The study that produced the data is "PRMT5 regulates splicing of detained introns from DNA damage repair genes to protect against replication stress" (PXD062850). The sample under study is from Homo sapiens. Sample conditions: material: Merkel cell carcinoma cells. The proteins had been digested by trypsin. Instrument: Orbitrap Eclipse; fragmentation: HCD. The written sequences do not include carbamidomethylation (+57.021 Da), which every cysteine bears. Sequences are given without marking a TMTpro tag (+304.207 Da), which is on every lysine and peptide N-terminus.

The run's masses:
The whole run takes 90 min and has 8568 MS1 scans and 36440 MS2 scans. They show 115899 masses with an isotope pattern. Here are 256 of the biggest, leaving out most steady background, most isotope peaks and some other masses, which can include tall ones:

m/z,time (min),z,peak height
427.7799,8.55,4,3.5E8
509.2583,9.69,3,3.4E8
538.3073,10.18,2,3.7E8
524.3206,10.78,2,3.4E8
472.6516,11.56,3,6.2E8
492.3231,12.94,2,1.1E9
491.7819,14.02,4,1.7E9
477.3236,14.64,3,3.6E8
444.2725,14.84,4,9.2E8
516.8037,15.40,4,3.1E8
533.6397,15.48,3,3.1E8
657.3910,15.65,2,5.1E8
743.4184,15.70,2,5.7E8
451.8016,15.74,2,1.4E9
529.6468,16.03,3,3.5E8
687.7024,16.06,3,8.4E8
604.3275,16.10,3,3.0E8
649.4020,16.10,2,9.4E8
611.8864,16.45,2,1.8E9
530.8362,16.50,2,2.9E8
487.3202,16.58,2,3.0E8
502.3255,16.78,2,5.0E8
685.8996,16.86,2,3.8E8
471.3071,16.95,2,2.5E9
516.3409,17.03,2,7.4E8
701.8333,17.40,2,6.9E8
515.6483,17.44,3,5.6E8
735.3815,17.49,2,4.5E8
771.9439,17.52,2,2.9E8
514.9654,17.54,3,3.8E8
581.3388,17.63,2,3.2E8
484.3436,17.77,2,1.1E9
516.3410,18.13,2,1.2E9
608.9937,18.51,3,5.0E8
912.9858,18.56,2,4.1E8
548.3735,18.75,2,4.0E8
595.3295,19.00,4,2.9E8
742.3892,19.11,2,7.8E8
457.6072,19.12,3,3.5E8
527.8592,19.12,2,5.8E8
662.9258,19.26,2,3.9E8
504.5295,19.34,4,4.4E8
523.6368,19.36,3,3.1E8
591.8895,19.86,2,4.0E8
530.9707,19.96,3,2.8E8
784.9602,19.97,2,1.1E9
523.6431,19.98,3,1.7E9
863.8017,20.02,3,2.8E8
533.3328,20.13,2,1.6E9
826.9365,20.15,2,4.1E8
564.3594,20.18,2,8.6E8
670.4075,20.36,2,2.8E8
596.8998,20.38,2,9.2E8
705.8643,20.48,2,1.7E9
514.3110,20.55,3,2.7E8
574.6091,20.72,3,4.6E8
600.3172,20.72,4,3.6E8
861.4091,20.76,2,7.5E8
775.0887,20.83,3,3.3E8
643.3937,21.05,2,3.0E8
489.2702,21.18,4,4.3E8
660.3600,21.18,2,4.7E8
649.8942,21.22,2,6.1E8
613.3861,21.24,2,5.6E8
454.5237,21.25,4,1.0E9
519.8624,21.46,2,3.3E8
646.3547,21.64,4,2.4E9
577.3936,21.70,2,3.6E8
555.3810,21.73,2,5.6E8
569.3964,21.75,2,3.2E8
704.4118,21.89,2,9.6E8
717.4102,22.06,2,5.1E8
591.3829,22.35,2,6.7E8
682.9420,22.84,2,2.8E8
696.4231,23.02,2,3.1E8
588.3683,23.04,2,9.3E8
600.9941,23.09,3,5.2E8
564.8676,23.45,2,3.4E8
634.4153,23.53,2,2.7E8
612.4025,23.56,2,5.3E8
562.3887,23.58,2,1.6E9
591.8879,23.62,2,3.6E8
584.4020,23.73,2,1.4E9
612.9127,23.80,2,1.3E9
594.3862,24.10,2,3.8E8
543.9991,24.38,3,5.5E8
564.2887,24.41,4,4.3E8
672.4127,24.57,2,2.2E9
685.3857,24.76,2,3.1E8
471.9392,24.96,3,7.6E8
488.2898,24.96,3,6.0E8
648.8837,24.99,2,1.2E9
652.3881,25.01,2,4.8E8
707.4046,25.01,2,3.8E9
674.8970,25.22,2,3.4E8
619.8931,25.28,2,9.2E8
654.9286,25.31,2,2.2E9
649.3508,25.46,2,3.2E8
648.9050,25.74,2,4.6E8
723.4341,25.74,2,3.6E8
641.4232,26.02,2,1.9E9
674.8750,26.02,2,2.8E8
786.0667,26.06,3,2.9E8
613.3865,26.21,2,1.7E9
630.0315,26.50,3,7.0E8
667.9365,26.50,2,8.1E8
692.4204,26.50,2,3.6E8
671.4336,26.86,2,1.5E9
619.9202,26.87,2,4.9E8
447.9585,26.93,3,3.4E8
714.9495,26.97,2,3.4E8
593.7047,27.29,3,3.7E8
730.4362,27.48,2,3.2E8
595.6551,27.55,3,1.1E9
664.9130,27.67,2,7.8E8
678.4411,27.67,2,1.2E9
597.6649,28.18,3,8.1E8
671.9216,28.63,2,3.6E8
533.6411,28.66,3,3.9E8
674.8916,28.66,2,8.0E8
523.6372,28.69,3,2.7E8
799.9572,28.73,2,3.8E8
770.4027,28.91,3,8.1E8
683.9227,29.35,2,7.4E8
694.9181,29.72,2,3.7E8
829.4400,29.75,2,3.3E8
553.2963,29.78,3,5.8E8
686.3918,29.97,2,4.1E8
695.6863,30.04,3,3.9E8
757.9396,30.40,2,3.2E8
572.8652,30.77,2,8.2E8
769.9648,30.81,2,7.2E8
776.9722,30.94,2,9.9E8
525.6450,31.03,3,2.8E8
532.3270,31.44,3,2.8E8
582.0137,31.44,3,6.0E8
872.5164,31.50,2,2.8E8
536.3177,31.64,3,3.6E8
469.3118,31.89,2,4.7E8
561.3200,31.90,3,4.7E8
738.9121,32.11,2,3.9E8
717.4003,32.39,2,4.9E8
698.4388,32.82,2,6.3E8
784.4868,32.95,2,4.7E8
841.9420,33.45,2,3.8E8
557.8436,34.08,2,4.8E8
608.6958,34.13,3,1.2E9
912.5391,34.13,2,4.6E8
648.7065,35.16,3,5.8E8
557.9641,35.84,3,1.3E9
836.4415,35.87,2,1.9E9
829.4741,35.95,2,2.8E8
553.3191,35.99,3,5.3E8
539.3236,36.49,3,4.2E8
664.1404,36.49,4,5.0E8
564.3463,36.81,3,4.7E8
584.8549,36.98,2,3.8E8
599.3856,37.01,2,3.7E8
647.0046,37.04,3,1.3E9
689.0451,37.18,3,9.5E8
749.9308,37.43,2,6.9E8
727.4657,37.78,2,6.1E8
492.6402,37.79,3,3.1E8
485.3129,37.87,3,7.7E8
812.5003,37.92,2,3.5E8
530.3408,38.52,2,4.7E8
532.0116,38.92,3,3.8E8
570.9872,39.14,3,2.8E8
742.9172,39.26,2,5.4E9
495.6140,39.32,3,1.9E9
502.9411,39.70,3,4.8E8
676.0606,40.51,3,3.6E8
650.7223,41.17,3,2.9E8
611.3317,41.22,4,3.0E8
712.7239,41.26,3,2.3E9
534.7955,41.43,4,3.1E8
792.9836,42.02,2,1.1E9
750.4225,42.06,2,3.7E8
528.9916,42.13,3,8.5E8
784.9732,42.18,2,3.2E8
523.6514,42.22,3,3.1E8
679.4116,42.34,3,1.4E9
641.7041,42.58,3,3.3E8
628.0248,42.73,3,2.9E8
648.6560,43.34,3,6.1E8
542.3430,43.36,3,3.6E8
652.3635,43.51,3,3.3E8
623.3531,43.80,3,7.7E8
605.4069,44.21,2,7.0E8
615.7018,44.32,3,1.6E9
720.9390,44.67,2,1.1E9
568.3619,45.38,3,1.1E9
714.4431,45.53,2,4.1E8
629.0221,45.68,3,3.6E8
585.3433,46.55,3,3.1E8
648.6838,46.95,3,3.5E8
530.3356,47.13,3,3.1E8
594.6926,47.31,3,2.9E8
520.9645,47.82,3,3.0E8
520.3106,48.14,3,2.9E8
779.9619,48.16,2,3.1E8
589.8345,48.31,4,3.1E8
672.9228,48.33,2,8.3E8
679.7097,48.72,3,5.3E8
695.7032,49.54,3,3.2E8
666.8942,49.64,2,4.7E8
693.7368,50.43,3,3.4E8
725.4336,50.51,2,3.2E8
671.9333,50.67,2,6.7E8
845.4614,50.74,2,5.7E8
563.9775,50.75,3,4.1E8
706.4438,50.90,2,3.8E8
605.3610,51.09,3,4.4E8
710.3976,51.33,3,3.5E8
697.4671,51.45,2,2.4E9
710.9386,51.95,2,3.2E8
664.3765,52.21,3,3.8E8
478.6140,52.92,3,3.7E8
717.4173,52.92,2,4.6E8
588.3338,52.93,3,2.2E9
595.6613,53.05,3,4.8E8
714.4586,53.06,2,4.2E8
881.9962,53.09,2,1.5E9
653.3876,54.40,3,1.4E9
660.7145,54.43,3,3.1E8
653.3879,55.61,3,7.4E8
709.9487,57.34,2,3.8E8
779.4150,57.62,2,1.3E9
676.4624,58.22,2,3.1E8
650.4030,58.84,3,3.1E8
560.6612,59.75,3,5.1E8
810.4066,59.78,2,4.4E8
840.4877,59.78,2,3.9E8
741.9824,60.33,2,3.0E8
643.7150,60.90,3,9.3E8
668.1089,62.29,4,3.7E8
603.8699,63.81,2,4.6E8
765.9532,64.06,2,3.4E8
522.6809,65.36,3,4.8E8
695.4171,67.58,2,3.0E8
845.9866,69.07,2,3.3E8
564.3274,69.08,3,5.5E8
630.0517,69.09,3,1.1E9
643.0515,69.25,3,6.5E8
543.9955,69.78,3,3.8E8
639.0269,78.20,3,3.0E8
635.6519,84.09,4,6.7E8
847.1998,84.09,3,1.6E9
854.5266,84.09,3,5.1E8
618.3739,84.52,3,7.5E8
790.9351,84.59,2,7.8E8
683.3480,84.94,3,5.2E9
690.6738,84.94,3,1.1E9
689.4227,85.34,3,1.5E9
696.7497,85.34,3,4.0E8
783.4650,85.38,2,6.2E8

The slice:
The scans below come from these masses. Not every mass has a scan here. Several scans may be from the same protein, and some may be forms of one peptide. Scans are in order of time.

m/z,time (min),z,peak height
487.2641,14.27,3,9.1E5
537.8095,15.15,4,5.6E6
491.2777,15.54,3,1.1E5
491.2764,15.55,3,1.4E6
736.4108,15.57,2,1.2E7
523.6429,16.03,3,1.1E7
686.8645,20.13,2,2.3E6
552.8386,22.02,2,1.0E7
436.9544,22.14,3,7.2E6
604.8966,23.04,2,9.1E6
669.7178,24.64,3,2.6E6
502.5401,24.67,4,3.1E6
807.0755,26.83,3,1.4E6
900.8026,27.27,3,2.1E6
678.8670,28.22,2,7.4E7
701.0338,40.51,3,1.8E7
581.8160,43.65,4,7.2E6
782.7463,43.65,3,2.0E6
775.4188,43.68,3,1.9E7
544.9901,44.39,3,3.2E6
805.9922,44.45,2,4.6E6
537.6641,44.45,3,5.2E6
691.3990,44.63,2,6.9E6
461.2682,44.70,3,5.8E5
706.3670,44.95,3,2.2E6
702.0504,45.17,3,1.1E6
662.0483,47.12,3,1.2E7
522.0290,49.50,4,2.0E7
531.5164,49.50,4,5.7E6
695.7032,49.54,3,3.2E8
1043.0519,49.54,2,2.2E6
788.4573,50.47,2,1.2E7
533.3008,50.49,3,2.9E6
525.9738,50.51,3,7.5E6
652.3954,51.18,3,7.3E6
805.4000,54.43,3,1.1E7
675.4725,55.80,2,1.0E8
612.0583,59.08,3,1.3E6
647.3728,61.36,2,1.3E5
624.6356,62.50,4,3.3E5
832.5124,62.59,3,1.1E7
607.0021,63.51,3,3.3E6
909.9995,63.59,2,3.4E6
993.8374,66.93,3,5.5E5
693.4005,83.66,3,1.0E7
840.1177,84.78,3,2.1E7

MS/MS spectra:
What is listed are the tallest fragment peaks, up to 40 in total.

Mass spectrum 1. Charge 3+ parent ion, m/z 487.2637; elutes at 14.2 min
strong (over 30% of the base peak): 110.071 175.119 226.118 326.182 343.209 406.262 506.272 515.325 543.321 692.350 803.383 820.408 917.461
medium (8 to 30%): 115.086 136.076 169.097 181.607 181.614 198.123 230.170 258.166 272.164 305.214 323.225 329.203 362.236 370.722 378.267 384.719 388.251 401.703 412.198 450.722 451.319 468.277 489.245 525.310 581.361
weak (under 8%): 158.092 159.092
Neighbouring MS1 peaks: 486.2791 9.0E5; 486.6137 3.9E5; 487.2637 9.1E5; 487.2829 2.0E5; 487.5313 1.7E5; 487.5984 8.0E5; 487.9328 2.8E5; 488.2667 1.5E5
Peak assignments: {"y1+": 175.119, "y3+": 343.209, "y4+": 506.272, "y5+": 692.350, "y6+": 820.408, "y7+": 917.461, "b1+": 406.262, "b2+": 543.321, "b2++": 272.164, "b4++": 384.719, "y1-NH3+": 158.092, "y3-NH3+": 326.182, "y4-NH3+": 489.245, "y6-NH3+": 803.383, "y7-NH3++": 450.722, "b2-H2O+": 525.310, "a1+": 378.267, "a2+": 515.325, "int PA": 169.097, "int PQ-CO": 198.123, "int PQ": 226.118, "int PQW": 412.198, "imm. H": 110.071, "imm. Y": 136.076, "imm. W": 159.092, "tag ion": 305.214}
Best candidate: THPQWYPAR (0.99)
From: Very-long-chain enoyl-CoA reductase (TECR, Q9NZ01)

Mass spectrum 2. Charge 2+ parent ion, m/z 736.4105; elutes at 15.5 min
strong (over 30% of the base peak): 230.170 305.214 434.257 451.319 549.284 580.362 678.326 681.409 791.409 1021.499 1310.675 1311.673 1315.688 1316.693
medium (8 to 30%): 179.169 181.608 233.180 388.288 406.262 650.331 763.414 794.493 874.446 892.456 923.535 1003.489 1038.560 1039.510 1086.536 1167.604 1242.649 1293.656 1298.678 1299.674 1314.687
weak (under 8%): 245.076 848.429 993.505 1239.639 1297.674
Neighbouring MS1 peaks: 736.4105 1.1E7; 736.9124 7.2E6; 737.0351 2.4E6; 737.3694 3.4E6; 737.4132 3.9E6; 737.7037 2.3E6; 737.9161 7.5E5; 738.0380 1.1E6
Peak assignments: {"y1+": 451.319, "y2+": 580.362, "y3+": 681.409, "y4+": 794.493, "y5+": 923.535, "y6+": 1038.560, "b1+": 434.257, "b2+": 549.284, "b3+": 678.326, "b4+": 791.409, "b5+": 892.456, "b6+": 1021.499, "b5-H2O+": 874.446, "b6-H2O+": 1003.489, "a1+": 406.262, "a3+": 650.331, "a4+": 763.414, "a6+": 993.505, "int DE": 245.076, "tag ion": 305.214}
Best candidate: EDEITEK (0.99)
From: Nucleolar protein 58 (NOP58, Q9Y2X3)

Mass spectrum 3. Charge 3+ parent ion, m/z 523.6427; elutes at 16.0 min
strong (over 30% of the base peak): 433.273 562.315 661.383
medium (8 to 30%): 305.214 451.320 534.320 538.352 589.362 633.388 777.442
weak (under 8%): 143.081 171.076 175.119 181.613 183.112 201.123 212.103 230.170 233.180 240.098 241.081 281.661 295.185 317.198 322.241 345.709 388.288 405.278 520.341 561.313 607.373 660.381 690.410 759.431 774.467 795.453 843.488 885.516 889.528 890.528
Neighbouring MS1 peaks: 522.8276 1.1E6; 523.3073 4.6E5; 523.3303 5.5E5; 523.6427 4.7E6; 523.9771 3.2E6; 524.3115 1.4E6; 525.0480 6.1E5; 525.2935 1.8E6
Peak assignments: {"y1+": 451.320, "y2+": 538.352, "y3+": 607.373, "y5+": 795.453, "b1+": 433.273, "b2+": 562.315, "b3+": 661.383, "b4+": 774.467, "y2-H2O+": 520.341, "y3-H2O+": 589.362, "y3-H2O++": 295.185, "y4-H2O+": 690.410, "y4-H2O++": 345.709, "y5-H2O+": 777.442, "y6-H2O+": 890.528, "b5-H2O+": 843.488, "a1+": 405.278, "a2+": 534.320, "a3+": 633.388, "int TS(-18.01)-CO": 143.081, "int TS(-18.01)": 171.076, "int IS-H2O": 183.112, "int IS": 201.123, "tag ion": 305.214}
Best candidate: QEVISTS(-18.01)SK (0.70) or QEVIST(-18.01)SSK (0.10) or QEVISTSS(-18.01)K (0.10)
The site of the modification is ambiguous.
From: Small ribosomal subunit protein RACK1 (RACK1, P63244)

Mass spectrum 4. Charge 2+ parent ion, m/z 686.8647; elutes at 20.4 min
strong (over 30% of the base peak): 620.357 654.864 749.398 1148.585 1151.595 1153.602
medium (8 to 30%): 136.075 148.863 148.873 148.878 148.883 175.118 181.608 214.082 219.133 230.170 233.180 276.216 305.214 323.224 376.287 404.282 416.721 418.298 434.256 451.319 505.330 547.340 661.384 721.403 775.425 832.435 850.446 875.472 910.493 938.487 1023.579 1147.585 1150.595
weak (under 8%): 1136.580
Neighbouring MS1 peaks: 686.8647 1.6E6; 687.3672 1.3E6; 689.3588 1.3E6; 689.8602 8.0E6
Peak assignments: {"y1+": 175.118, "b1+": 434.256, "b2+": 547.340, "b3+": 661.384, "b4+": 775.425, "b5+": 938.487, "y7-CH4SO+": 875.472, "a5+": 910.493, "parent-CH4SO++": 654.864, "imm. Y": 136.075, "tag ion": 305.214}
Best candidate: ELNNYIM(+15.99)R (0.90)
From: Nucleolar protein 58 (NOP58, Q9Y2X3)

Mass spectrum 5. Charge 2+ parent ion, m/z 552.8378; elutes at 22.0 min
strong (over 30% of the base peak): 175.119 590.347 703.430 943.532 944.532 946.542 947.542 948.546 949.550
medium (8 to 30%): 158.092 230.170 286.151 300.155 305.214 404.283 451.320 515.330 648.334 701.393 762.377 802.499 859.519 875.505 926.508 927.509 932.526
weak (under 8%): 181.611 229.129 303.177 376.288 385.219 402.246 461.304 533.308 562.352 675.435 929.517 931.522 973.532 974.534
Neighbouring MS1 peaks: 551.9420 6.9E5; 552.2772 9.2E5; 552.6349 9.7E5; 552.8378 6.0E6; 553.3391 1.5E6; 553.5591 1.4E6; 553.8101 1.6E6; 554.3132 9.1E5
Peak assignments: {"y1+": 175.119, "y3+": 303.177, "y4+": 402.246, "y5+": 515.330, "y7+": 701.393, "b1+": 404.283, "b2+": 461.304, "b3+": 590.347, "b4+": 703.430, "b5+": 802.499, "b6+": 859.519, "y1-NH3+": 158.092, "y2-NH3+": 229.129, "y3-NH3+": 286.151, "y4-NH3+": 385.219, "a1+": 376.288, "a3+": 562.352, "a4+": 675.435, "int GEL": 300.155, "tag ion": 305.214}
Best candidate: VGELVGAR (0.99)
From: Nucleolar protein 58 (NOP58, Q9Y2X3)

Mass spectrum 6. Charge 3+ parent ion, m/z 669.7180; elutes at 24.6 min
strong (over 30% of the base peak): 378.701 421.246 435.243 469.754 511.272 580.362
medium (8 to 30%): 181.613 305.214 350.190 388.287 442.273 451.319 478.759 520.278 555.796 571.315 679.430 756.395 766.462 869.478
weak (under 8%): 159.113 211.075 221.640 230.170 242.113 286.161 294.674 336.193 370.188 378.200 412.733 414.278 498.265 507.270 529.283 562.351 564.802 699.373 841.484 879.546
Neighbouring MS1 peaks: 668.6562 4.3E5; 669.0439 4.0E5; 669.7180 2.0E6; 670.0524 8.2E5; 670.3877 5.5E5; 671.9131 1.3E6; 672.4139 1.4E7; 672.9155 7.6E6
Peak assignments: {"y1+": 451.319, "y2+": 580.362, "y3+": 679.430, "y4+": 766.462, "y5+": 879.546, "b1+": 442.273, "b1++": 221.640, "b2+": 571.315, "b2++": 286.161, "b3+": 699.373, "b3++": 350.190, "b4+": 756.395, "b4++": 378.701, "b5+": 869.478, "b5++": 435.243, "b6++": 478.759, "b7++": 529.283, "b8++": 564.802, "y2-H2O+": 562.351, "b4-NH3++": 370.188, "b6-H2O++": 469.754, "b7-H2O++": 520.278, "b8-H2O++": 555.796, "a1+": 414.278, "a5+": 841.484, "tag ion": 305.214}
Best candidate: HEQGLSTALSVEK (0.99)
From: Splicing factor 45 (RBM17, Q96I25)

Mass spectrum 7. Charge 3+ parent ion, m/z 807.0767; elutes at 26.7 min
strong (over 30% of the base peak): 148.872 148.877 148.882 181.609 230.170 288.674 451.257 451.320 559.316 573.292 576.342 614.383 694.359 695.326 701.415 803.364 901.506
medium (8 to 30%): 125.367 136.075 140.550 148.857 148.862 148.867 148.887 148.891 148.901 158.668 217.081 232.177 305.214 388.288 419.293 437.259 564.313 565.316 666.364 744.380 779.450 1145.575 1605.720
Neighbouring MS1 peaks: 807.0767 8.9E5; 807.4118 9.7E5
Peak assignments: {"y1+": 451.320, "y2+": 614.383, "y3+": 701.415, "b2+": 576.342, "b2++": 288.674, "b5+": 901.506, "b5++": 451.257, "b7+": 1145.575, "b7++": 573.292, "b9++": 695.326, "b11+": 1605.720, "b11++": 803.364, "b2-NH3+": 559.316, "int DT": 217.081, "imm. Y": 136.075, "tag ion": 305.214}
Best candidate: RDPLDEDEDTDISYK (0.99)
From: Sodium/bile acid cotransporter 4 (SLC10A4, Q96EP9)

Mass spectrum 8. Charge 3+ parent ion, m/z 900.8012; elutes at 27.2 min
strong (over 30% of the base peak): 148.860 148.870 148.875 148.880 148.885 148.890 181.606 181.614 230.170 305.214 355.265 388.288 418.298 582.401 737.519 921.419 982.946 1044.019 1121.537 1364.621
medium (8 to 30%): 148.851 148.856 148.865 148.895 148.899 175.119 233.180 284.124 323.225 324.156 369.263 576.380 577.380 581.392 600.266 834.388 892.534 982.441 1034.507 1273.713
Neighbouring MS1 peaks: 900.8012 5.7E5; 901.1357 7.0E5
Peak assignments: {"y1+": 175.119, "y7+": 834.388, "y8+": 921.419, "y9+": 1034.507, "y10+": 1121.537, "y13+": 1364.621, "y18++": 982.441, "b1+": 737.519, "b1++": 369.263, "tag ion": 305.214}
Best candidate: KPPEFEGGESLSSGNLCQR (0.90)
From: Serine/threonine-protein kinase MARK1 (MARK1, Q9P0L2)

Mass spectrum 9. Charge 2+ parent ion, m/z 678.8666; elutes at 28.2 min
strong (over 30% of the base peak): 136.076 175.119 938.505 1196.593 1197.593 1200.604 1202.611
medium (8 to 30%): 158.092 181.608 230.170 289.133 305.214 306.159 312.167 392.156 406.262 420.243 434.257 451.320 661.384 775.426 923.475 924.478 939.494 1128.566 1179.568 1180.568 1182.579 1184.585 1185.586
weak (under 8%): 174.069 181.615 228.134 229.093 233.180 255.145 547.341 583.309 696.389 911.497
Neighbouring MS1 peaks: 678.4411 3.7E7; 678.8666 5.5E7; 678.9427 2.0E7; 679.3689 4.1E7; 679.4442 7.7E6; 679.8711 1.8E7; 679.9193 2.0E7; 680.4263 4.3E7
Compared with scan 4, this peptide measures about 16.00 Da lighter. Shared peaks include scan 4's b1+, b2+, b3+, b4+ and y1+.
Peak assignments: {"y1+": 175.119, "y2+": 306.159, "y7+": 923.475, "b1+": 434.257, "b2+": 547.341, "b3+": 661.384, "b4+": 775.426, "y1-NH3+": 158.092, "y2-NH3+": 289.133, "a1+": 406.262, "int NNY": 392.156, "imm. Y": 136.076, "tag ion": 305.214}
Best candidate: ELNNYIMR (0.99)
From: Nucleolar protein 58 (NOP58, Q9Y2X3)

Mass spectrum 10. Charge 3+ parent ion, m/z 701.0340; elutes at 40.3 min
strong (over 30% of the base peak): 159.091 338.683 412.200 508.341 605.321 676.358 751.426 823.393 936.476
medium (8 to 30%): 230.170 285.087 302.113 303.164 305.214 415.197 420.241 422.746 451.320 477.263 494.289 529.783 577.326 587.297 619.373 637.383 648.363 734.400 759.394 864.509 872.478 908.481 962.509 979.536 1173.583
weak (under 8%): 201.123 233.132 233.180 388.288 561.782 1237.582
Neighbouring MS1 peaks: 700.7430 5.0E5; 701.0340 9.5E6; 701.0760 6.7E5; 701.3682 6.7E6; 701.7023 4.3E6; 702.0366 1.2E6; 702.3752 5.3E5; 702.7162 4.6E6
Peak assignments: {"y1+": 451.320, "y2+": 508.341, "y3+": 637.383, "y4+": 751.426, "y5+": 864.509, "y6+": 979.536, "b1+": 420.241, "b2+": 477.263, "b3+": 605.321, "b4+": 676.358, "b5+": 823.393, "b6+": 936.476, "b8+": 1237.582, "y3-H2O+": 619.373, "y4-NH3+": 734.400, "y6-NH3+": 962.509, "b5-CH4SO+": 759.394, "b6-CH4SO+": 872.478, "b8-CH4SO+": 1173.583, "a3+": 577.326, "a4+": 648.363, "a6+": 908.481, "int WD": 302.113, "int LWD": 415.197, "imm. W": 159.091, "tag ion": 305.214}
Best candidate: DGQAM(+15.99)LWDLNEGK (0.99)
From: Small ribosomal subunit protein RACK1 (RACK1, P63244)

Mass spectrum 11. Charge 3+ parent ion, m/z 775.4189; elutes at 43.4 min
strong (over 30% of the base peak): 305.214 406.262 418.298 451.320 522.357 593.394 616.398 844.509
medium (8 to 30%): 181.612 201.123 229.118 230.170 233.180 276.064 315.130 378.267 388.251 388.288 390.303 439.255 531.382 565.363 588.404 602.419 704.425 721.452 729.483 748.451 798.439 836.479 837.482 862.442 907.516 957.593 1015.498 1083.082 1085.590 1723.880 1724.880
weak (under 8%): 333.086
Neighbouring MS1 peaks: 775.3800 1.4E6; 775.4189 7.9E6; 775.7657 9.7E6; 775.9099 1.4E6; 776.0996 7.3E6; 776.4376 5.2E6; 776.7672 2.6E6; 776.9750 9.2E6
Peak assignments: {"y1+": 451.320, "y2+": 522.357, "y3+": 593.394, "y4+": 721.452, "y5+": 836.479, "y6+": 907.516, "b1+": 406.262, "b3+": 616.398, "b4+": 729.483, "b5+": 844.509, "b6+": 957.593, "y4-NH3+": 704.425, "a1+": 378.267, "a3+": 588.404, "int ID-CO": 201.123, "int ID": 229.118, "int CD": 276.064, "int QAD": 315.130, "int CDG": 333.086, "int PLID": 439.255, "tag ion": 305.214, "y5+ iso1": 837.482}
Best candidate: TPLIDLCDGQADQAAK (0.99)
From: Constitutive coactivator of PPAR-gamma-like protein 1 (FAM120A, Q9NZB2)

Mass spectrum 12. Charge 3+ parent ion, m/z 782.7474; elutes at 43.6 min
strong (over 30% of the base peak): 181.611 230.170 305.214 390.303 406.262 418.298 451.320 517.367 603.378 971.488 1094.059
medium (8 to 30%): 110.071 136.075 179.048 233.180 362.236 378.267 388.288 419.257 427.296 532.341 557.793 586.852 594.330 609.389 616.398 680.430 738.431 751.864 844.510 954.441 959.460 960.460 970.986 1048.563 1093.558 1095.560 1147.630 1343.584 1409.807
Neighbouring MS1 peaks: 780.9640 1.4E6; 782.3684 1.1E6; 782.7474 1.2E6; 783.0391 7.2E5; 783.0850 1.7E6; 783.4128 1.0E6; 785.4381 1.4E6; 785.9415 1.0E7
Peak assignments: {"y1+": 451.320, "y8++": 557.793, "y11++": 751.864, "y15++": 970.986, "b1+": 406.262, "b3+": 616.398, "b5+": 844.510, "a1+": 378.267, "tag ion": 305.214, "y15++ iso1": 971.488}
Best candidate: TPLIDLCDGQADQAAK, carrying a sodium ion in place of a proton (+21.982 Da) at an undetermined site (0.35)
From: Constitutive coactivator of PPAR-gamma-like protein 1 (FAM120A, Q9NZB2), if the peptide is right

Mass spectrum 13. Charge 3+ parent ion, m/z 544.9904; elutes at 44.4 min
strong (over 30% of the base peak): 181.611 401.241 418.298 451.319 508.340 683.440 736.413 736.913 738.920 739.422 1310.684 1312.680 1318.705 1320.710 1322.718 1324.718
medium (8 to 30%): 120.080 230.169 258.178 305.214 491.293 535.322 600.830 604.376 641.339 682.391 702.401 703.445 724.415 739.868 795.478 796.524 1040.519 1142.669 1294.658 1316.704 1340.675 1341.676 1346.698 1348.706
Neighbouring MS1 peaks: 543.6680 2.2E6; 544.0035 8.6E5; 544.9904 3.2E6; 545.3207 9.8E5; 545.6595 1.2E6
Peak assignments: {"y1+": 451.319, "y7+": 1142.669, "b1+": 491.293, "b2+": 604.376, "b3+": 703.445, "tag ion": 305.214}
Best candidate: WLVETQVK plus a sodium ion in place of a proton (+21.982 Da), site not determined (0.40)
From: Protein PIMREG (PIMREG, Q9BSJ6), if the peptide is right

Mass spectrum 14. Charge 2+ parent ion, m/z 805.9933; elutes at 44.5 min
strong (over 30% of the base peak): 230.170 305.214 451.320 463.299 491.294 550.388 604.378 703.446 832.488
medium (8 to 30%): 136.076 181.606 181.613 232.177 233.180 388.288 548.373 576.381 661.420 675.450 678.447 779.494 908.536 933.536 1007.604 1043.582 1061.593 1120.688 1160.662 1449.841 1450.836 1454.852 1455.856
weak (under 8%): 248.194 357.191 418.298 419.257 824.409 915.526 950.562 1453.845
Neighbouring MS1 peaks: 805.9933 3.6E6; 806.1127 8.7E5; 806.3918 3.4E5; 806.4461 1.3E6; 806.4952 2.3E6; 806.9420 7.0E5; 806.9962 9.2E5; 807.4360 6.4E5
Peak assignments: {"y1+": 451.320, "y2+": 550.388, "y3+": 678.447, "y4+": 779.494, "y5+": 908.536, "y6+": 1007.604, "y7+": 1120.688, "b1+": 491.294, "b2+": 604.378, "b3+": 703.446, "b4+": 832.488, "b5+": 933.536, "b6+": 1061.593, "b7+": 1160.662, "y3-NH3+": 661.420, "b5-H2O+": 915.526, "b6-H2O+": 1043.582, "a1+": 463.299, "a2+": 576.381, "a3+": 675.450, "tag ion": 305.214}
Best candidate: WLVETQVK (0.99)
From: Protein PIMREG (PIMREG, Q9BSJ6)

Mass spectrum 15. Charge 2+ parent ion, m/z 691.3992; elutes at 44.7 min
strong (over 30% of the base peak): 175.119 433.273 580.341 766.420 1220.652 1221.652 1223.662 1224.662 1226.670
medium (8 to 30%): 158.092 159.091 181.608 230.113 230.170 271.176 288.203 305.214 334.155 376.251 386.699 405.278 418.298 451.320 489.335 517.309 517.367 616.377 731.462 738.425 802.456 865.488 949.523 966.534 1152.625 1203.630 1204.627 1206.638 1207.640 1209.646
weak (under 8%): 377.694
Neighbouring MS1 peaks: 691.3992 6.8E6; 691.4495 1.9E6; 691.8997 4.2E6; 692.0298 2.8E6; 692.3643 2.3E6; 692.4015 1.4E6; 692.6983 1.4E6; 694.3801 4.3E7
Peak assignments: {"y1+": 175.119, "y2+": 288.203, "y4+": 517.309, "y5+": 616.377, "y6+": 802.456, "y7+": 949.523, "b1+": 433.273, "b2+": 580.341, "b3+": 766.420, "b4+": 865.488, "b5+": 966.534, "y1-NH3+": 158.092, "y2-NH3+": 271.176, "a1+": 405.278, "a3+": 738.425, "imm. W": 159.091, "tag ion": 305.214}
Best candidate: QFWVTQLR (0.99)
From: Oxysterol-binding protein-related protein 10 (OSBPL10, Q9BXB5)

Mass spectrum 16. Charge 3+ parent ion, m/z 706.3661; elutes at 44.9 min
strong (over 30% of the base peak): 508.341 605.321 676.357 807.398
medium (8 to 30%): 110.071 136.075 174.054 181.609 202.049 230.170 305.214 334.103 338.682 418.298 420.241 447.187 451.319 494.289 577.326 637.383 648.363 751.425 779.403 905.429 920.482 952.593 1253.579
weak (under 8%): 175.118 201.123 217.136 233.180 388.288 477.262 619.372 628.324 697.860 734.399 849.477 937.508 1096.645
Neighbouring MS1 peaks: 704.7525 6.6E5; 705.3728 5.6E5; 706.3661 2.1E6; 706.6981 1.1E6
Relative to scan 10, this peptide measures about 16.00 Da heavier. Recurring here: that scan's b1+, b2+, b3+, b4+, y1+, y2+, y3+ and y4+. Shifted by that mass: scan 10's b8+ to 1253.579.
Peak assignments: {"y1+": 451.319, "y2+": 508.341, "y3+": 637.383, "y4+": 751.425, "b1+": 420.241, "b2+": 477.262, "b3+": 605.321, "b4+": 676.357, "b5+": 807.398, "b6+": 920.482, "b8+": 1253.579, "y3-H2O+": 619.372, "y4-NH3+": 734.399, "a3+": 577.326, "a4+": 648.363, "a5+": 779.403, "int W(+31.99)D": 334.103, "int LW(+31.99)D": 447.187, "tag ion": 305.214}
Best candidate: DGQAMLW(+31.99)DLNEGK (0.90)
From: Small ribosomal subunit protein RACK1 (RACK1, P63244)

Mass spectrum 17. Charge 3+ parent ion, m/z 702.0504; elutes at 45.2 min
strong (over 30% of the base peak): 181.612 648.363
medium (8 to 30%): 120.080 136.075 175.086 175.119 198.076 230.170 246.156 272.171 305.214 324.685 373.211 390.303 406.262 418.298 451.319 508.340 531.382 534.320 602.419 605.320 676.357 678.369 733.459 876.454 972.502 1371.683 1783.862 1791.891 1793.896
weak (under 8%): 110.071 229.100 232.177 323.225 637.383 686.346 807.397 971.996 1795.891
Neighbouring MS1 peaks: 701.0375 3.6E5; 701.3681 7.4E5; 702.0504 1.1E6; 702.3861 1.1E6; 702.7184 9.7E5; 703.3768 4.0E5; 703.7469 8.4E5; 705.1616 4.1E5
Peak assignments: {"y1+": 451.319, "y9+": 1371.683, "y9++": 686.346, "b1+": 418.298, "b2+": 531.382, "b3+": 602.419, "b4+": 733.459, "a1+": 390.303, "tag ion": 305.214}
Best candidate: LLAMPPNETCTVK, carrying a sodium ion in place of a proton (+21.982 Da) at an undetermined site (0.40)
From: HBS1-like protein (HBS1L, Q9Y450), if the peptide is right

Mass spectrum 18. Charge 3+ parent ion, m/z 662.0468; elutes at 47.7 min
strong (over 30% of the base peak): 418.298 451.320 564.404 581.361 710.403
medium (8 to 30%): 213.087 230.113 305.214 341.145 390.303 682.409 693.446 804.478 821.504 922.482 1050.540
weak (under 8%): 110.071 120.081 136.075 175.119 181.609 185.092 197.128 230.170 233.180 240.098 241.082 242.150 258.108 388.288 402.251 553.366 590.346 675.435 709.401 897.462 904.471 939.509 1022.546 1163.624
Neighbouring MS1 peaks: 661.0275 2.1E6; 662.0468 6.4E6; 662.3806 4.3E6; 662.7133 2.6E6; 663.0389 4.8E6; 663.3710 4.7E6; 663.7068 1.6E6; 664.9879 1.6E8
Peak assignments: {"y1+": 451.320, "y2+": 564.404, "y3+": 693.446, "y4+": 821.504, "b1+": 418.298, "b2+": 581.361, "b3+": 710.403, "b5+": 922.482, "b6+": 1050.540, "b7+": 1163.624, "y3-H2O+": 675.435, "y4-NH3+": 804.478, "y4-H2O++": 402.251, "b5-H2O+": 904.471, "a1+": 390.303, "a2+": 553.366, "a3+": 682.409, "a6+": 1022.546, "int PD-CO": 185.092, "int PD": 213.087, "int QE-CO": 230.113, "int QE-H2O": 240.098, "int QL": 242.150, "int QE": 258.108, "int PDQ": 341.145, "imm. Y": 136.075, "tag ion": 305.214}
Best candidate: LYEPDQLQELK (0.99)
From: Constitutive coactivator of PPAR-gamma-like protein 1 (FAM120A, Q9NZB2)

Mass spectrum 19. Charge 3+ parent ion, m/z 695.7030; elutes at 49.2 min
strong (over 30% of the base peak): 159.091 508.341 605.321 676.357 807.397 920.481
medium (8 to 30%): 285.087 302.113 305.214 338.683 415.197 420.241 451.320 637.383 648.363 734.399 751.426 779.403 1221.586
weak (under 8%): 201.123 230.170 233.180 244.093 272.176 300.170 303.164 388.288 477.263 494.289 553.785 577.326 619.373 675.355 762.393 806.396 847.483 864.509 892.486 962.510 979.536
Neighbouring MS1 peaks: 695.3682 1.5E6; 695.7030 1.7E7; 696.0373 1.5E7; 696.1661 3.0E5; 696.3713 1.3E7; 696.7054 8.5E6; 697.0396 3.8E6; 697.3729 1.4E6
Compared with scan 10, the neutral mass is about 15.99 Da lighter. The peaks in common include that scan's b3+, b4+, y1+, y2+, y3+, y4+, y5+ and y6+. Moved by the same mass: that scan's b5+ to 807.397, b6+ to 920.481, b8+ to 1221.586.
Peak assignments: {"y1+": 451.320, "y2+": 508.341, "y3+": 637.383, "y4+": 751.426, "y5+": 864.509, "y6+": 979.536, "b1+": 420.241, "b2+": 477.263, "b3+": 605.321, "b4+": 676.357, "b5+": 807.397, "b6+": 920.481, "b8+": 1221.586, "y3-H2O+": 619.373, "y4-NH3+": 734.399, "y5-NH3+": 847.483, "y6-NH3+": 962.510, "a3+": 577.326, "a4+": 648.363, "a5+": 779.403, "a6+": 892.486, "int NE": 244.093, "int LW-CO": 272.176, "int LW": 300.170, "int WD": 302.113, "int LWD": 415.197, "imm. W": 159.091, "tag ion": 305.214}
Best candidate: DGQAMLWDLNEGK (0.99)
From: Small ribosomal subunit protein RACK1 (RACK1, P63244)

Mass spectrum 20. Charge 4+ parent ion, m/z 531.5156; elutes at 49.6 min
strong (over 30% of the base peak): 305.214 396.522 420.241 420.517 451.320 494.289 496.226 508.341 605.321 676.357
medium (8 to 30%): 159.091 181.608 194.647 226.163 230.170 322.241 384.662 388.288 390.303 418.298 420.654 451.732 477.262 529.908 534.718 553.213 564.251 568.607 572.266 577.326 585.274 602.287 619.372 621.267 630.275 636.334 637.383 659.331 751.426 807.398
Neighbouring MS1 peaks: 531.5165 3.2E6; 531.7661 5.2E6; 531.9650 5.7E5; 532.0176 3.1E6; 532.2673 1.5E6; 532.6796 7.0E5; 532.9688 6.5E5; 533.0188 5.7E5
Against scan 19, this peptide measures about 37.95 Da heavier. Shared peaks include scan 19's b2+, b3+, b4+, b5+, y1+, y2+, y3+ and y4+.
Peak assignments: {"y1+": 451.320, "y1++": 226.163, "y2+": 508.341, "y3+": 637.383, "y4+": 751.426, "y7++": 602.287, "b1+": 420.241, "b2+": 477.262, "b3+": 605.321, "b4+": 676.357, "b5+": 807.398, "y3-H2O+": 619.372, "b4-NH3+": 659.331, "a3+": 577.326, "imm. W": 159.091, "tag ion": 305.214}
Best candidate: DGQAMLWDLNEGK plus a calcium ion in place of two protons (+37.947 Da), site not determined (0.90)
From: Small ribosomal subunit protein RACK1 (RACK1, P63244)

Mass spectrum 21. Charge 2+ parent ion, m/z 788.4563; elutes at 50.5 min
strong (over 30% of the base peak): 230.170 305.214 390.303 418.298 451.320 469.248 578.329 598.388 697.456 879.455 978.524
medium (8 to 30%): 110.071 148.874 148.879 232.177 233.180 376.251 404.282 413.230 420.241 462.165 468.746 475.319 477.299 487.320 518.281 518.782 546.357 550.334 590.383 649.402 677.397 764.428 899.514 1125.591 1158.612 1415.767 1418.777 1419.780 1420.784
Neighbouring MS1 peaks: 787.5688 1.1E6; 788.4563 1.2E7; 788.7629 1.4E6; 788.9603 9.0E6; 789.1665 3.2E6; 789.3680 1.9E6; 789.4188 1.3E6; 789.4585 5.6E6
Peak assignments: {"y1+": 451.320, "y2+": 598.388, "y3+": 697.456, "y5+": 899.514, "y7+": 1158.612, "b1+": 418.298, "b2+": 578.329, "b3+": 677.397, "b4+": 764.428, "b5+": 879.455, "b6+": 978.524, "b7+": 1125.591, "a1+": 390.303, "a2+": 550.334, "a3+": 649.402, "int CVSD": 462.165, "tag ion": 305.214}
Best candidate: LCVSDVFK (0.99)
From: HBS1-like protein (HBS1L, Q9Y450)

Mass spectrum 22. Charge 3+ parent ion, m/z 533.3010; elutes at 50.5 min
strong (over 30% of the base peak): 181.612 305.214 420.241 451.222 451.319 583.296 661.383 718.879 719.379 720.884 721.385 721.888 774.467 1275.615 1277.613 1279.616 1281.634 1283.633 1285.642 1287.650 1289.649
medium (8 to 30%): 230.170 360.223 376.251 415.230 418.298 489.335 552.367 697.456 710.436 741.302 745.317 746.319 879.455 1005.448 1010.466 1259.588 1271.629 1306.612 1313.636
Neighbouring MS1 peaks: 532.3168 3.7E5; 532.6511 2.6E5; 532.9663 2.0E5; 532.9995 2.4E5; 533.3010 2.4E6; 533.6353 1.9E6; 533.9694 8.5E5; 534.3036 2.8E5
Peak assignments: {"y1+": 451.319, "y3+": 697.456, "b1+": 418.298, "tag ion": 305.214}
Best candidate: LCVSDVFK plus a sodium ion in place of a proton (+21.982 Da), site not determined (0.35)
From: HBS1-like protein (HBS1L, Q9Y450), if the peptide is right

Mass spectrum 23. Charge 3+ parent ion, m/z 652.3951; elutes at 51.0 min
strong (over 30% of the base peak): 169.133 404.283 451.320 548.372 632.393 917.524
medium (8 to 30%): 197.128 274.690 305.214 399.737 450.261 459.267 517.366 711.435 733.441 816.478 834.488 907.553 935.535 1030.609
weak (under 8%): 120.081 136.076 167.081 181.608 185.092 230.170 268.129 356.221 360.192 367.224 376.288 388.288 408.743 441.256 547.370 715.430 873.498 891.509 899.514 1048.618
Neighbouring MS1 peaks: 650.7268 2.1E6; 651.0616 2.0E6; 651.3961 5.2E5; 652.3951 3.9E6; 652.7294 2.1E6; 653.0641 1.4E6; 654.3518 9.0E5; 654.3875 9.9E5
Peak assignments: {"y1+": 451.320, "y2+": 548.372, "y2++": 274.690, "y3+": 711.435, "y3++": 356.221, "y5+": 907.553, "b1+": 404.283, "b2+": 517.366, "b3+": 632.393, "b4+": 733.441, "b5+": 834.488, "b6+": 935.535, "b7+": 1048.618, "b4-H2O+": 715.430, "b5-H2O+": 816.478, "b6-H2O+": 917.524, "b7-H2O+": 1030.609, "a1+": 376.288, "int PV-CO": 169.133, "int PV": 197.128, "int PVY": 360.192, "imm. Y": 136.076, "tag ion": 305.214}
Best candidate: VIDTTTLPVYPK (0.99)
From: Oxysterol-binding protein-related protein 10 (OSBPL10, Q9BXB5)

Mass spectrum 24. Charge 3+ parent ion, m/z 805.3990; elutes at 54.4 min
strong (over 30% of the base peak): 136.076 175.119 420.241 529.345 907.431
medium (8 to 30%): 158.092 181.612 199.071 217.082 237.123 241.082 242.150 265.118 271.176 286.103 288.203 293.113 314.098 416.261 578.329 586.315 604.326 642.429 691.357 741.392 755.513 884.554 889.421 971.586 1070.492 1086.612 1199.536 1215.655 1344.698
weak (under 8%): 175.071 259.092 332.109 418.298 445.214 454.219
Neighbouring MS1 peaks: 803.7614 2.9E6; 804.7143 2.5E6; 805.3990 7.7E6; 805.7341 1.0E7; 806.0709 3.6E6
Peak assignments: {"y1+": 175.119, "y2+": 288.203, "y3+": 416.261, "y4+": 529.345, "y5+": 642.429, "y6+": 755.513, "y7+": 884.554, "y8+": 971.586, "y9+": 1086.612, "y10+": 1215.655, "y11+": 1344.698, "b1+": 420.241, "b3+": 604.326, "b4+": 691.357, "b6+": 907.431, "b7+": 1070.492, "b8+": 1199.536, "y1-NH3+": 158.092, "y2-NH3+": 271.176, "b3-H2O+": 586.315, "b6-H2O+": 889.421, "int SS": 175.071, "int DT-H2O": 199.071, "int DT": 217.082, "int TY-CO": 237.123, "int EE-H2O": 241.082, "int LQ": 242.150, "int EE": 259.092, "int TY": 265.118, "int YE": 293.113, "int EDS-H2O": 314.098, "int EDS": 332.109, "imm. Y": 136.076}
Best candidate: DPSSDTYEEDSELLLQIR (0.99)
From: SUMO-activating enzyme subunit 1 (SAE1, Q9UBE0)

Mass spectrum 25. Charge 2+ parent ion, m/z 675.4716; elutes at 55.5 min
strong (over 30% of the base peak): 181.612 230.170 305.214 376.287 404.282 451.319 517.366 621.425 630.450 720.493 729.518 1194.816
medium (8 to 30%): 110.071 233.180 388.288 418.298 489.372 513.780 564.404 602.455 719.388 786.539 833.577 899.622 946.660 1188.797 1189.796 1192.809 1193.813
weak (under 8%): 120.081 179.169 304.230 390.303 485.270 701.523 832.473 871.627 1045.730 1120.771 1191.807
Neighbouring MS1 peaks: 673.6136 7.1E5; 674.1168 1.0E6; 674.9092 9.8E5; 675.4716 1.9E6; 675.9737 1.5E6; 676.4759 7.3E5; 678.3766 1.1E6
Peak assignments: {"y1+": 451.319, "y2+": 564.404, "y3+": 621.425, "y4+": 720.493, "y5+": 833.577, "y6+": 946.660, "b1+": 404.282, "b2+": 517.366, "b3+": 630.450, "b4+": 729.518, "b5+": 786.539, "b6+": 899.622, "a1+": 376.287, "a2+": 489.372, "a3+": 602.455, "a4+": 701.523, "a6+": 871.627, "tag ion": 305.214}
Best candidate: VLLVGLK (0.99)
From: SUMO-activating enzyme subunit 1 (SAE1, Q9UBE0)

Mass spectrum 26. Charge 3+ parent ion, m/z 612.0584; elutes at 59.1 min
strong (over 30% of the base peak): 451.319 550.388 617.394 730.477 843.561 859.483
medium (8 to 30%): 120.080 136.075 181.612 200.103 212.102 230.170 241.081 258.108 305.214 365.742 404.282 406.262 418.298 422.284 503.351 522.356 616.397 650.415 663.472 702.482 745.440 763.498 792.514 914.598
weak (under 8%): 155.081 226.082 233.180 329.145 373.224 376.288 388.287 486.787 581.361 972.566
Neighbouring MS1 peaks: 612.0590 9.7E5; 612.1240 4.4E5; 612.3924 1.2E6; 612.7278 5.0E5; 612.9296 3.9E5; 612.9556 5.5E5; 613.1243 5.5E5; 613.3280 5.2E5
Peak assignments: {"y1+": 451.319, "y2+": 550.388, "y3+": 663.472, "y4+": 792.514, "b1+": 404.282, "b2+": 503.351, "b4+": 617.394, "b5+": 730.477, "b6+": 843.561, "b7+": 914.598, "a1+": 376.288, "a5+": 702.482, "int AQ": 200.103, "int QE": 258.108, "int AQE": 329.145, "tag ion": 305.214}
Best candidate: VVGGILAQEIVK (0.99)
From: SUMO-activating enzyme subunit 1 (SAE1, Q9UBE0)

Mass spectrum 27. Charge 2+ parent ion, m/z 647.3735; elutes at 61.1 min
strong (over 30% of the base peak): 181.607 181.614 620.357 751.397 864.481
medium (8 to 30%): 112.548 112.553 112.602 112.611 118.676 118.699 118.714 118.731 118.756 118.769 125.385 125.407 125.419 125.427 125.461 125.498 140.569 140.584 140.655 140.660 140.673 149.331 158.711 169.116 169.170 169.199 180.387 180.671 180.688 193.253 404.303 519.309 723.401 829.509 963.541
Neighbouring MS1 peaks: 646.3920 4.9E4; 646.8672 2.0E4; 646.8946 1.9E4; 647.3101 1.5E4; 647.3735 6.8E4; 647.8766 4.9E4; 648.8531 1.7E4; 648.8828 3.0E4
Peak assignments: {"b2+": 519.309, "b3+": 620.357, "b4+": 751.397, "b5+": 864.481, "b6+": 963.541, "a4+": 723.401}
Best candidate: VDTMIVQAI (0.95)
From: Nucleolar protein 58 (NOP58, Q9Y2X3)

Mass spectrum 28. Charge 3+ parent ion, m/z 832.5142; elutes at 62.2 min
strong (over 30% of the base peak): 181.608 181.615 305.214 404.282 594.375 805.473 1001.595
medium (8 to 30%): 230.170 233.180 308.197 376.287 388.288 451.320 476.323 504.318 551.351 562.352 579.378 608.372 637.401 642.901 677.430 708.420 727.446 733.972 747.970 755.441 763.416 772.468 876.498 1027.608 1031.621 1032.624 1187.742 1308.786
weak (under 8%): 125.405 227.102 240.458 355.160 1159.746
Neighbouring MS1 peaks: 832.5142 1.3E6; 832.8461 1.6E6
Peak assignments: {"y1+": 451.320, "y2+": 579.378, "y3+": 708.420, "y4+": 805.473, "y6+": 1001.595, "y9+": 1308.786, "b1+": 404.282, "b2+": 551.351, "b3+": 608.372, "b4+": 755.441, "b5+": 1187.742, "b5++": 594.375, "b6++": 642.901, "b8++": 747.970, "y2-NH3+": 562.352, "a1+": 376.287, "a4+": 727.446, "a5+": 1159.746, "int PE": 227.102, "int PPI": 308.197, "int PEQ": 355.160, "int PPIPV": 504.318, "int GFK": 637.401, "int FKP": 677.430, "tag ion": 305.214}
Best candidate: VFGFKPPIPVPEQK (0.99)
From: Glucose 1,6-bisphosphate synthase (PGM2L1, Q6PCE3)

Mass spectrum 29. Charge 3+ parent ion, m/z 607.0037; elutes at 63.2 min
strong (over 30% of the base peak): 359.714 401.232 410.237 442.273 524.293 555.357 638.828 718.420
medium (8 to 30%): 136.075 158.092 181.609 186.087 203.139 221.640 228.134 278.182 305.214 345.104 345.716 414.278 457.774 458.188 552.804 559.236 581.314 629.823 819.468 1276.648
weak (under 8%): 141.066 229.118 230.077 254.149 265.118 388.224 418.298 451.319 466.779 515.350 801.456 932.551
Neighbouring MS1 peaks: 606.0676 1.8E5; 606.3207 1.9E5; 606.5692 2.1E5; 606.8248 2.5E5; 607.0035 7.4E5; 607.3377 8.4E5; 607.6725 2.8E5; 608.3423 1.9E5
Peak assignments: {"y2+": 203.139, "b1+": 442.273, "b1++": 221.640, "b2+": 555.357, "b2++": 278.182, "b3+": 718.420, "b3++": 359.714, "b4+": 819.468, "b4++": 410.237, "b5+": 932.551, "b5++": 466.779, "b6++": 524.293, "b7++": 552.804, "b8++": 581.314, "b9+": 1276.648, "b9++": 638.828, "b4-H2O+": 801.456, "b4-H2O++": 401.232, "b5-H2O++": 457.774, "b9-H2O++": 629.823, "a1+": 414.278, "int NA-CO": 158.092, "int NA": 186.087, "int IN": 228.134, "int LD": 229.118, "int DGG": 230.077, "int YT": 265.118, "int DGGD": 345.104, "imm. Y": 136.075, "tag ion": 305.214}
Best candidate: HLYTLDGGDIINAL (0.99)
From: Small ribosomal subunit protein RACK1 (RACK1, P63244)

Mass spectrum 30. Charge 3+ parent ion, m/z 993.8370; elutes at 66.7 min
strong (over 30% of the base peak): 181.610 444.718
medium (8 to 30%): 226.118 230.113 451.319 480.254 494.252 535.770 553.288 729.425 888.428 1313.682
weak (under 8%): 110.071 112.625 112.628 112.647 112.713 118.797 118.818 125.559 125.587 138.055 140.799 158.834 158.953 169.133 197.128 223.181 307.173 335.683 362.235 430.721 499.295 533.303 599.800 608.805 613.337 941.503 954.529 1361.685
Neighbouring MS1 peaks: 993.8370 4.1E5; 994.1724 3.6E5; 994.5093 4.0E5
Peak assignments: {"y5+": 533.303, "b1+": 362.235, "b2+": 499.295, "b3+": 613.337, "b3++": 307.173, "b4++": 335.683, "b5+": 888.428, "b5++": 444.718, "b6++": 494.252, "b8++": 608.805, "y7-CH4SO+": 729.425, "y9-CH4SO+": 941.503, "y12-CH4SO+": 1313.682, "b7-H2O++": 535.770, "b8-H2O++": 599.800, "imm. H": 110.071}
Best candidate: GHNGW(+31.99)VTQIATTPQFPDM(+15.99)ILSASR (0.40)
From: Small ribosomal subunit protein RACK1 (RACK1, P63244), if the peptide is right

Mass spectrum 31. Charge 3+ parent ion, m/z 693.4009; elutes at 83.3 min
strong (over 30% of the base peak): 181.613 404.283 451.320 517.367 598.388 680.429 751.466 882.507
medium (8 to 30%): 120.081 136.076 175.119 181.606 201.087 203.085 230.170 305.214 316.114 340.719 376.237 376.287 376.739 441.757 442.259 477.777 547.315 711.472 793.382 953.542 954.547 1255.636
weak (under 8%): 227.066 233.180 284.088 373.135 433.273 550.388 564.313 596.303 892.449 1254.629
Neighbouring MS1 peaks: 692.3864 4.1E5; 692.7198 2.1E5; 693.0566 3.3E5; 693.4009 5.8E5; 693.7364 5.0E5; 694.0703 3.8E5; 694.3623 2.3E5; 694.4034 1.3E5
Peak assignments: {"y1+": 451.320, "y2+": 598.388, "y3+": 711.472, "b1+": 404.283, "b2+": 517.367, "b3+": 680.429, "b4+": 751.466, "b5+": 882.507, "b6+": 953.542, "b9+": 1254.629, "a1+": 376.287, "int AE": 201.087, "int AM": 203.085, "int AED": 316.114, "int AEDG": 373.135, "imm. F": 120.081, "imm. Y": 136.076, "tag ion": 305.214}
Best candidate: VIYAMAEDGLLFK (0.99)
From: High affinity cationic amino acid transporter 1 (SLC7A1, P30825) (or a close relative)

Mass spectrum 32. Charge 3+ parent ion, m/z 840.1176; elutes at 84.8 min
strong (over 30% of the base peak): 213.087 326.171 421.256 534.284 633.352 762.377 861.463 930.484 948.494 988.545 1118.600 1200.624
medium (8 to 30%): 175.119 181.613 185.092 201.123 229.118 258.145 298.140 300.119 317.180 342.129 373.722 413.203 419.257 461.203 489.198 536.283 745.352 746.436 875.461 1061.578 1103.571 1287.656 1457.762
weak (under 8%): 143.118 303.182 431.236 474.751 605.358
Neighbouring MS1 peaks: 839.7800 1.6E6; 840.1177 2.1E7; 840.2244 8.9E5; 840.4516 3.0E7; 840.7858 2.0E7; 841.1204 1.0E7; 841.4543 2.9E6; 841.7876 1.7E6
Peak assignments: {"y1+": 175.119, "y3+": 421.256, "y4+": 536.283, "y6+": 762.377, "y7+": 875.461, "y8+": 988.545, "y9+": 1103.571, "y10+": 1200.624, "y11+": 1287.656, "y13+": 1457.762, "b1+": 419.257, "b2+": 534.284, "b3+": 633.352, "b4+": 746.436, "b5+": 861.463, "b6+": 948.494, "b7+": 1061.578, "b8+": 1118.600, "y6-NH3+": 745.352, "b6-H2O+": 930.484, "a3+": 605.358, "int SP": 185.092, "int SL": 201.123, "int PD": 213.087, "int LD": 229.118, "int SLG": 258.145, "int SPD": 300.119, "int PDL": 326.171, "int PED": 342.129, "int ISPD": 413.203, "int PEDF": 489.198}
Best candidate: NDVLDSLGISPDLLPEDFVR (0.99)
From: SUMO-activating enzyme subunit 1 (SAE1, Q9UBE0)

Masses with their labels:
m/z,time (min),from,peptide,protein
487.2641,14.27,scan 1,THPQWYPAR,TECR
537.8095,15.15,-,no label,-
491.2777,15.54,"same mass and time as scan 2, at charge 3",EDEITEK,NOP58
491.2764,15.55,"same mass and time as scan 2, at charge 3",EDEITEK,NOP58
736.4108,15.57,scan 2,EDEITEK,NOP58
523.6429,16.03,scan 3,QEVISTS(-18.01)SK (site uncertain),RACK1
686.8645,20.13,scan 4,ELNNYIM(+15.99)R,NOP58
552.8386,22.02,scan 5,VGELVGAR,NOP58
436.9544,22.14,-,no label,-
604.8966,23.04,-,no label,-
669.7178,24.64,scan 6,HEQGLSTALSVEK,RBM17
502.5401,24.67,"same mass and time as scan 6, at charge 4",HEQGLSTALSVEK,RBM17
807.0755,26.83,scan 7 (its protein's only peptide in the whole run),RDPLDEDEDTDISYK,SLC10A4 (rests on one peptide)
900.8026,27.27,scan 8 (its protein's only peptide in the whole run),KPPEFEGGESLSSGNLCQR,MARK1 (rests on one peptide)
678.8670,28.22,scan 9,ELNNYIMR,NOP58
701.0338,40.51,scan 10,DGQAM(+15.99)LWDLNEGK,RACK1
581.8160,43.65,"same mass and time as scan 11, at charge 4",TPLIDLCDGQADQAAK,FAM120A
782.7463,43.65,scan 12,TPLIDLCDGQADQAAK with a sodium ion in place of a proton (+21.982 Da); the site is not settled (only a guess),"FAM120A, if the peptide is right"
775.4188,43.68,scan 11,TPLIDLCDGQADQAAK,FAM120A
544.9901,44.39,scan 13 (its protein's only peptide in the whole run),WLVETQVK with a sodium ion in place of a proton (+21.982 Da) (unlocalised) (only a guess),"PIMREG, if the peptide is right (rests on one peptide)"
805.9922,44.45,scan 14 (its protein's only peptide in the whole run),WLVETQVK,PIMREG (rests on one peptide)
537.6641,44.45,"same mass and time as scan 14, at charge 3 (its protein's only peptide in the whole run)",WLVETQVK,PIMREG (rests on one peptide)
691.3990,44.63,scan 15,QFWVTQLR,OSBPL10
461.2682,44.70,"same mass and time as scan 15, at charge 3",QFWVTQLR,OSBPL10
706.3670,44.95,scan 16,DGQAMLW(+31.99)DLNEGK,RACK1
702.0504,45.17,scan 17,LLAMPPNETCTVK with a sodium ion in place of a proton (+21.982 Da); the site is not settled (only a guess),"HBS1L, if the peptide is right"
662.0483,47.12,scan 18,LYEPDQLQELK,FAM120A
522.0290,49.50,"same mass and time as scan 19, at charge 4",DGQAMLWDLNEGK,RACK1
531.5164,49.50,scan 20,DGQAMLWDLNEGK with a calcium ion in place of two protons (+37.947 Da) (unlocalised),RACK1
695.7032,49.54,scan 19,DGQAMLWDLNEGK,RACK1
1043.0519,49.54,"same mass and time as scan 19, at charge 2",DGQAMLWDLNEGK,RACK1
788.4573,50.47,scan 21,LCVSDVFK,HBS1L
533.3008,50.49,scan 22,"LCVSDVFK and a sodium ion in place of a proton (+21.982 Da), position not fixed by the fragments (only a guess)","HBS1L, if the peptide is right"
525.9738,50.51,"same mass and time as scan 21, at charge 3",LCVSDVFK,HBS1L
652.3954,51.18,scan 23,VIDTTTLPVYPK,OSBPL10
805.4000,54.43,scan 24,DPSSDTYEEDSELLLQIR,SAE1
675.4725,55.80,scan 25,VLLVGLK,SAE1
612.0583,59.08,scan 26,VVGGILAQEIVK,SAE1
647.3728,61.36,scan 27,VDTMIVQAI,NOP58
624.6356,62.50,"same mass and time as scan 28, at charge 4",VFGFKPPIPVPEQK,PGM2L1
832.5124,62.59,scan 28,VFGFKPPIPVPEQK,PGM2L1
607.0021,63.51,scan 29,HLYTLDGGDIINAL,RACK1
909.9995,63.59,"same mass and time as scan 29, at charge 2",HLYTLDGGDIINAL,RACK1
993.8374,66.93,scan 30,GHNGW(+31.99)VTQIATTPQFPDM(+15.99)ILSASR (only a guess),"RACK1, if the peptide is right"
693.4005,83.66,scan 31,VIYAMAEDGLLFK,SLC7A1 (or a close relative)
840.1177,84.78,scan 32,NDVLDSLGISPDLLPEDFVR,SAE1

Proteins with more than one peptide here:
- Scans 2, 4, 5, 9 and 27: 4 peptides of Nucleolar protein 58 (NOP58, Q9Y2X3). These scans cover residues 158-166, 175-182, 290-297 and 451-457 of its 529 residues.
- Scans 3, 10, 16, 19, 20 and 29: 3 peptides of Small ribosomal subunit protein RACK1 (RACK1, P63244). These scans cover residues 213-239 and 272-280 of its 317 residues. Scan 30 may belong here too.
- Scans 11 and 18: 2 peptides of Constitutive coactivator of PPAR-gamma-like protein 1 (FAM120A, Q9NZB2). These scans cover residues 748-758 and 819-834 of its 1118 residues. Scan 12 may belong here too.
- Scans 15 and 23: 2 peptides of Oxysterol-binding protein-related protein 10 (OSBPL10, Q9BXB5). These scans cover residues 160-167 and 674-685 of its 764 residues.
- Scans 24, 25, 26 and 32: 4 peptides of SUMO-activating enzyme subunit 1 (SAE1, Q9UBE0). These scans cover residues 39-45, 256-293 and 305-316 of its 346 residues.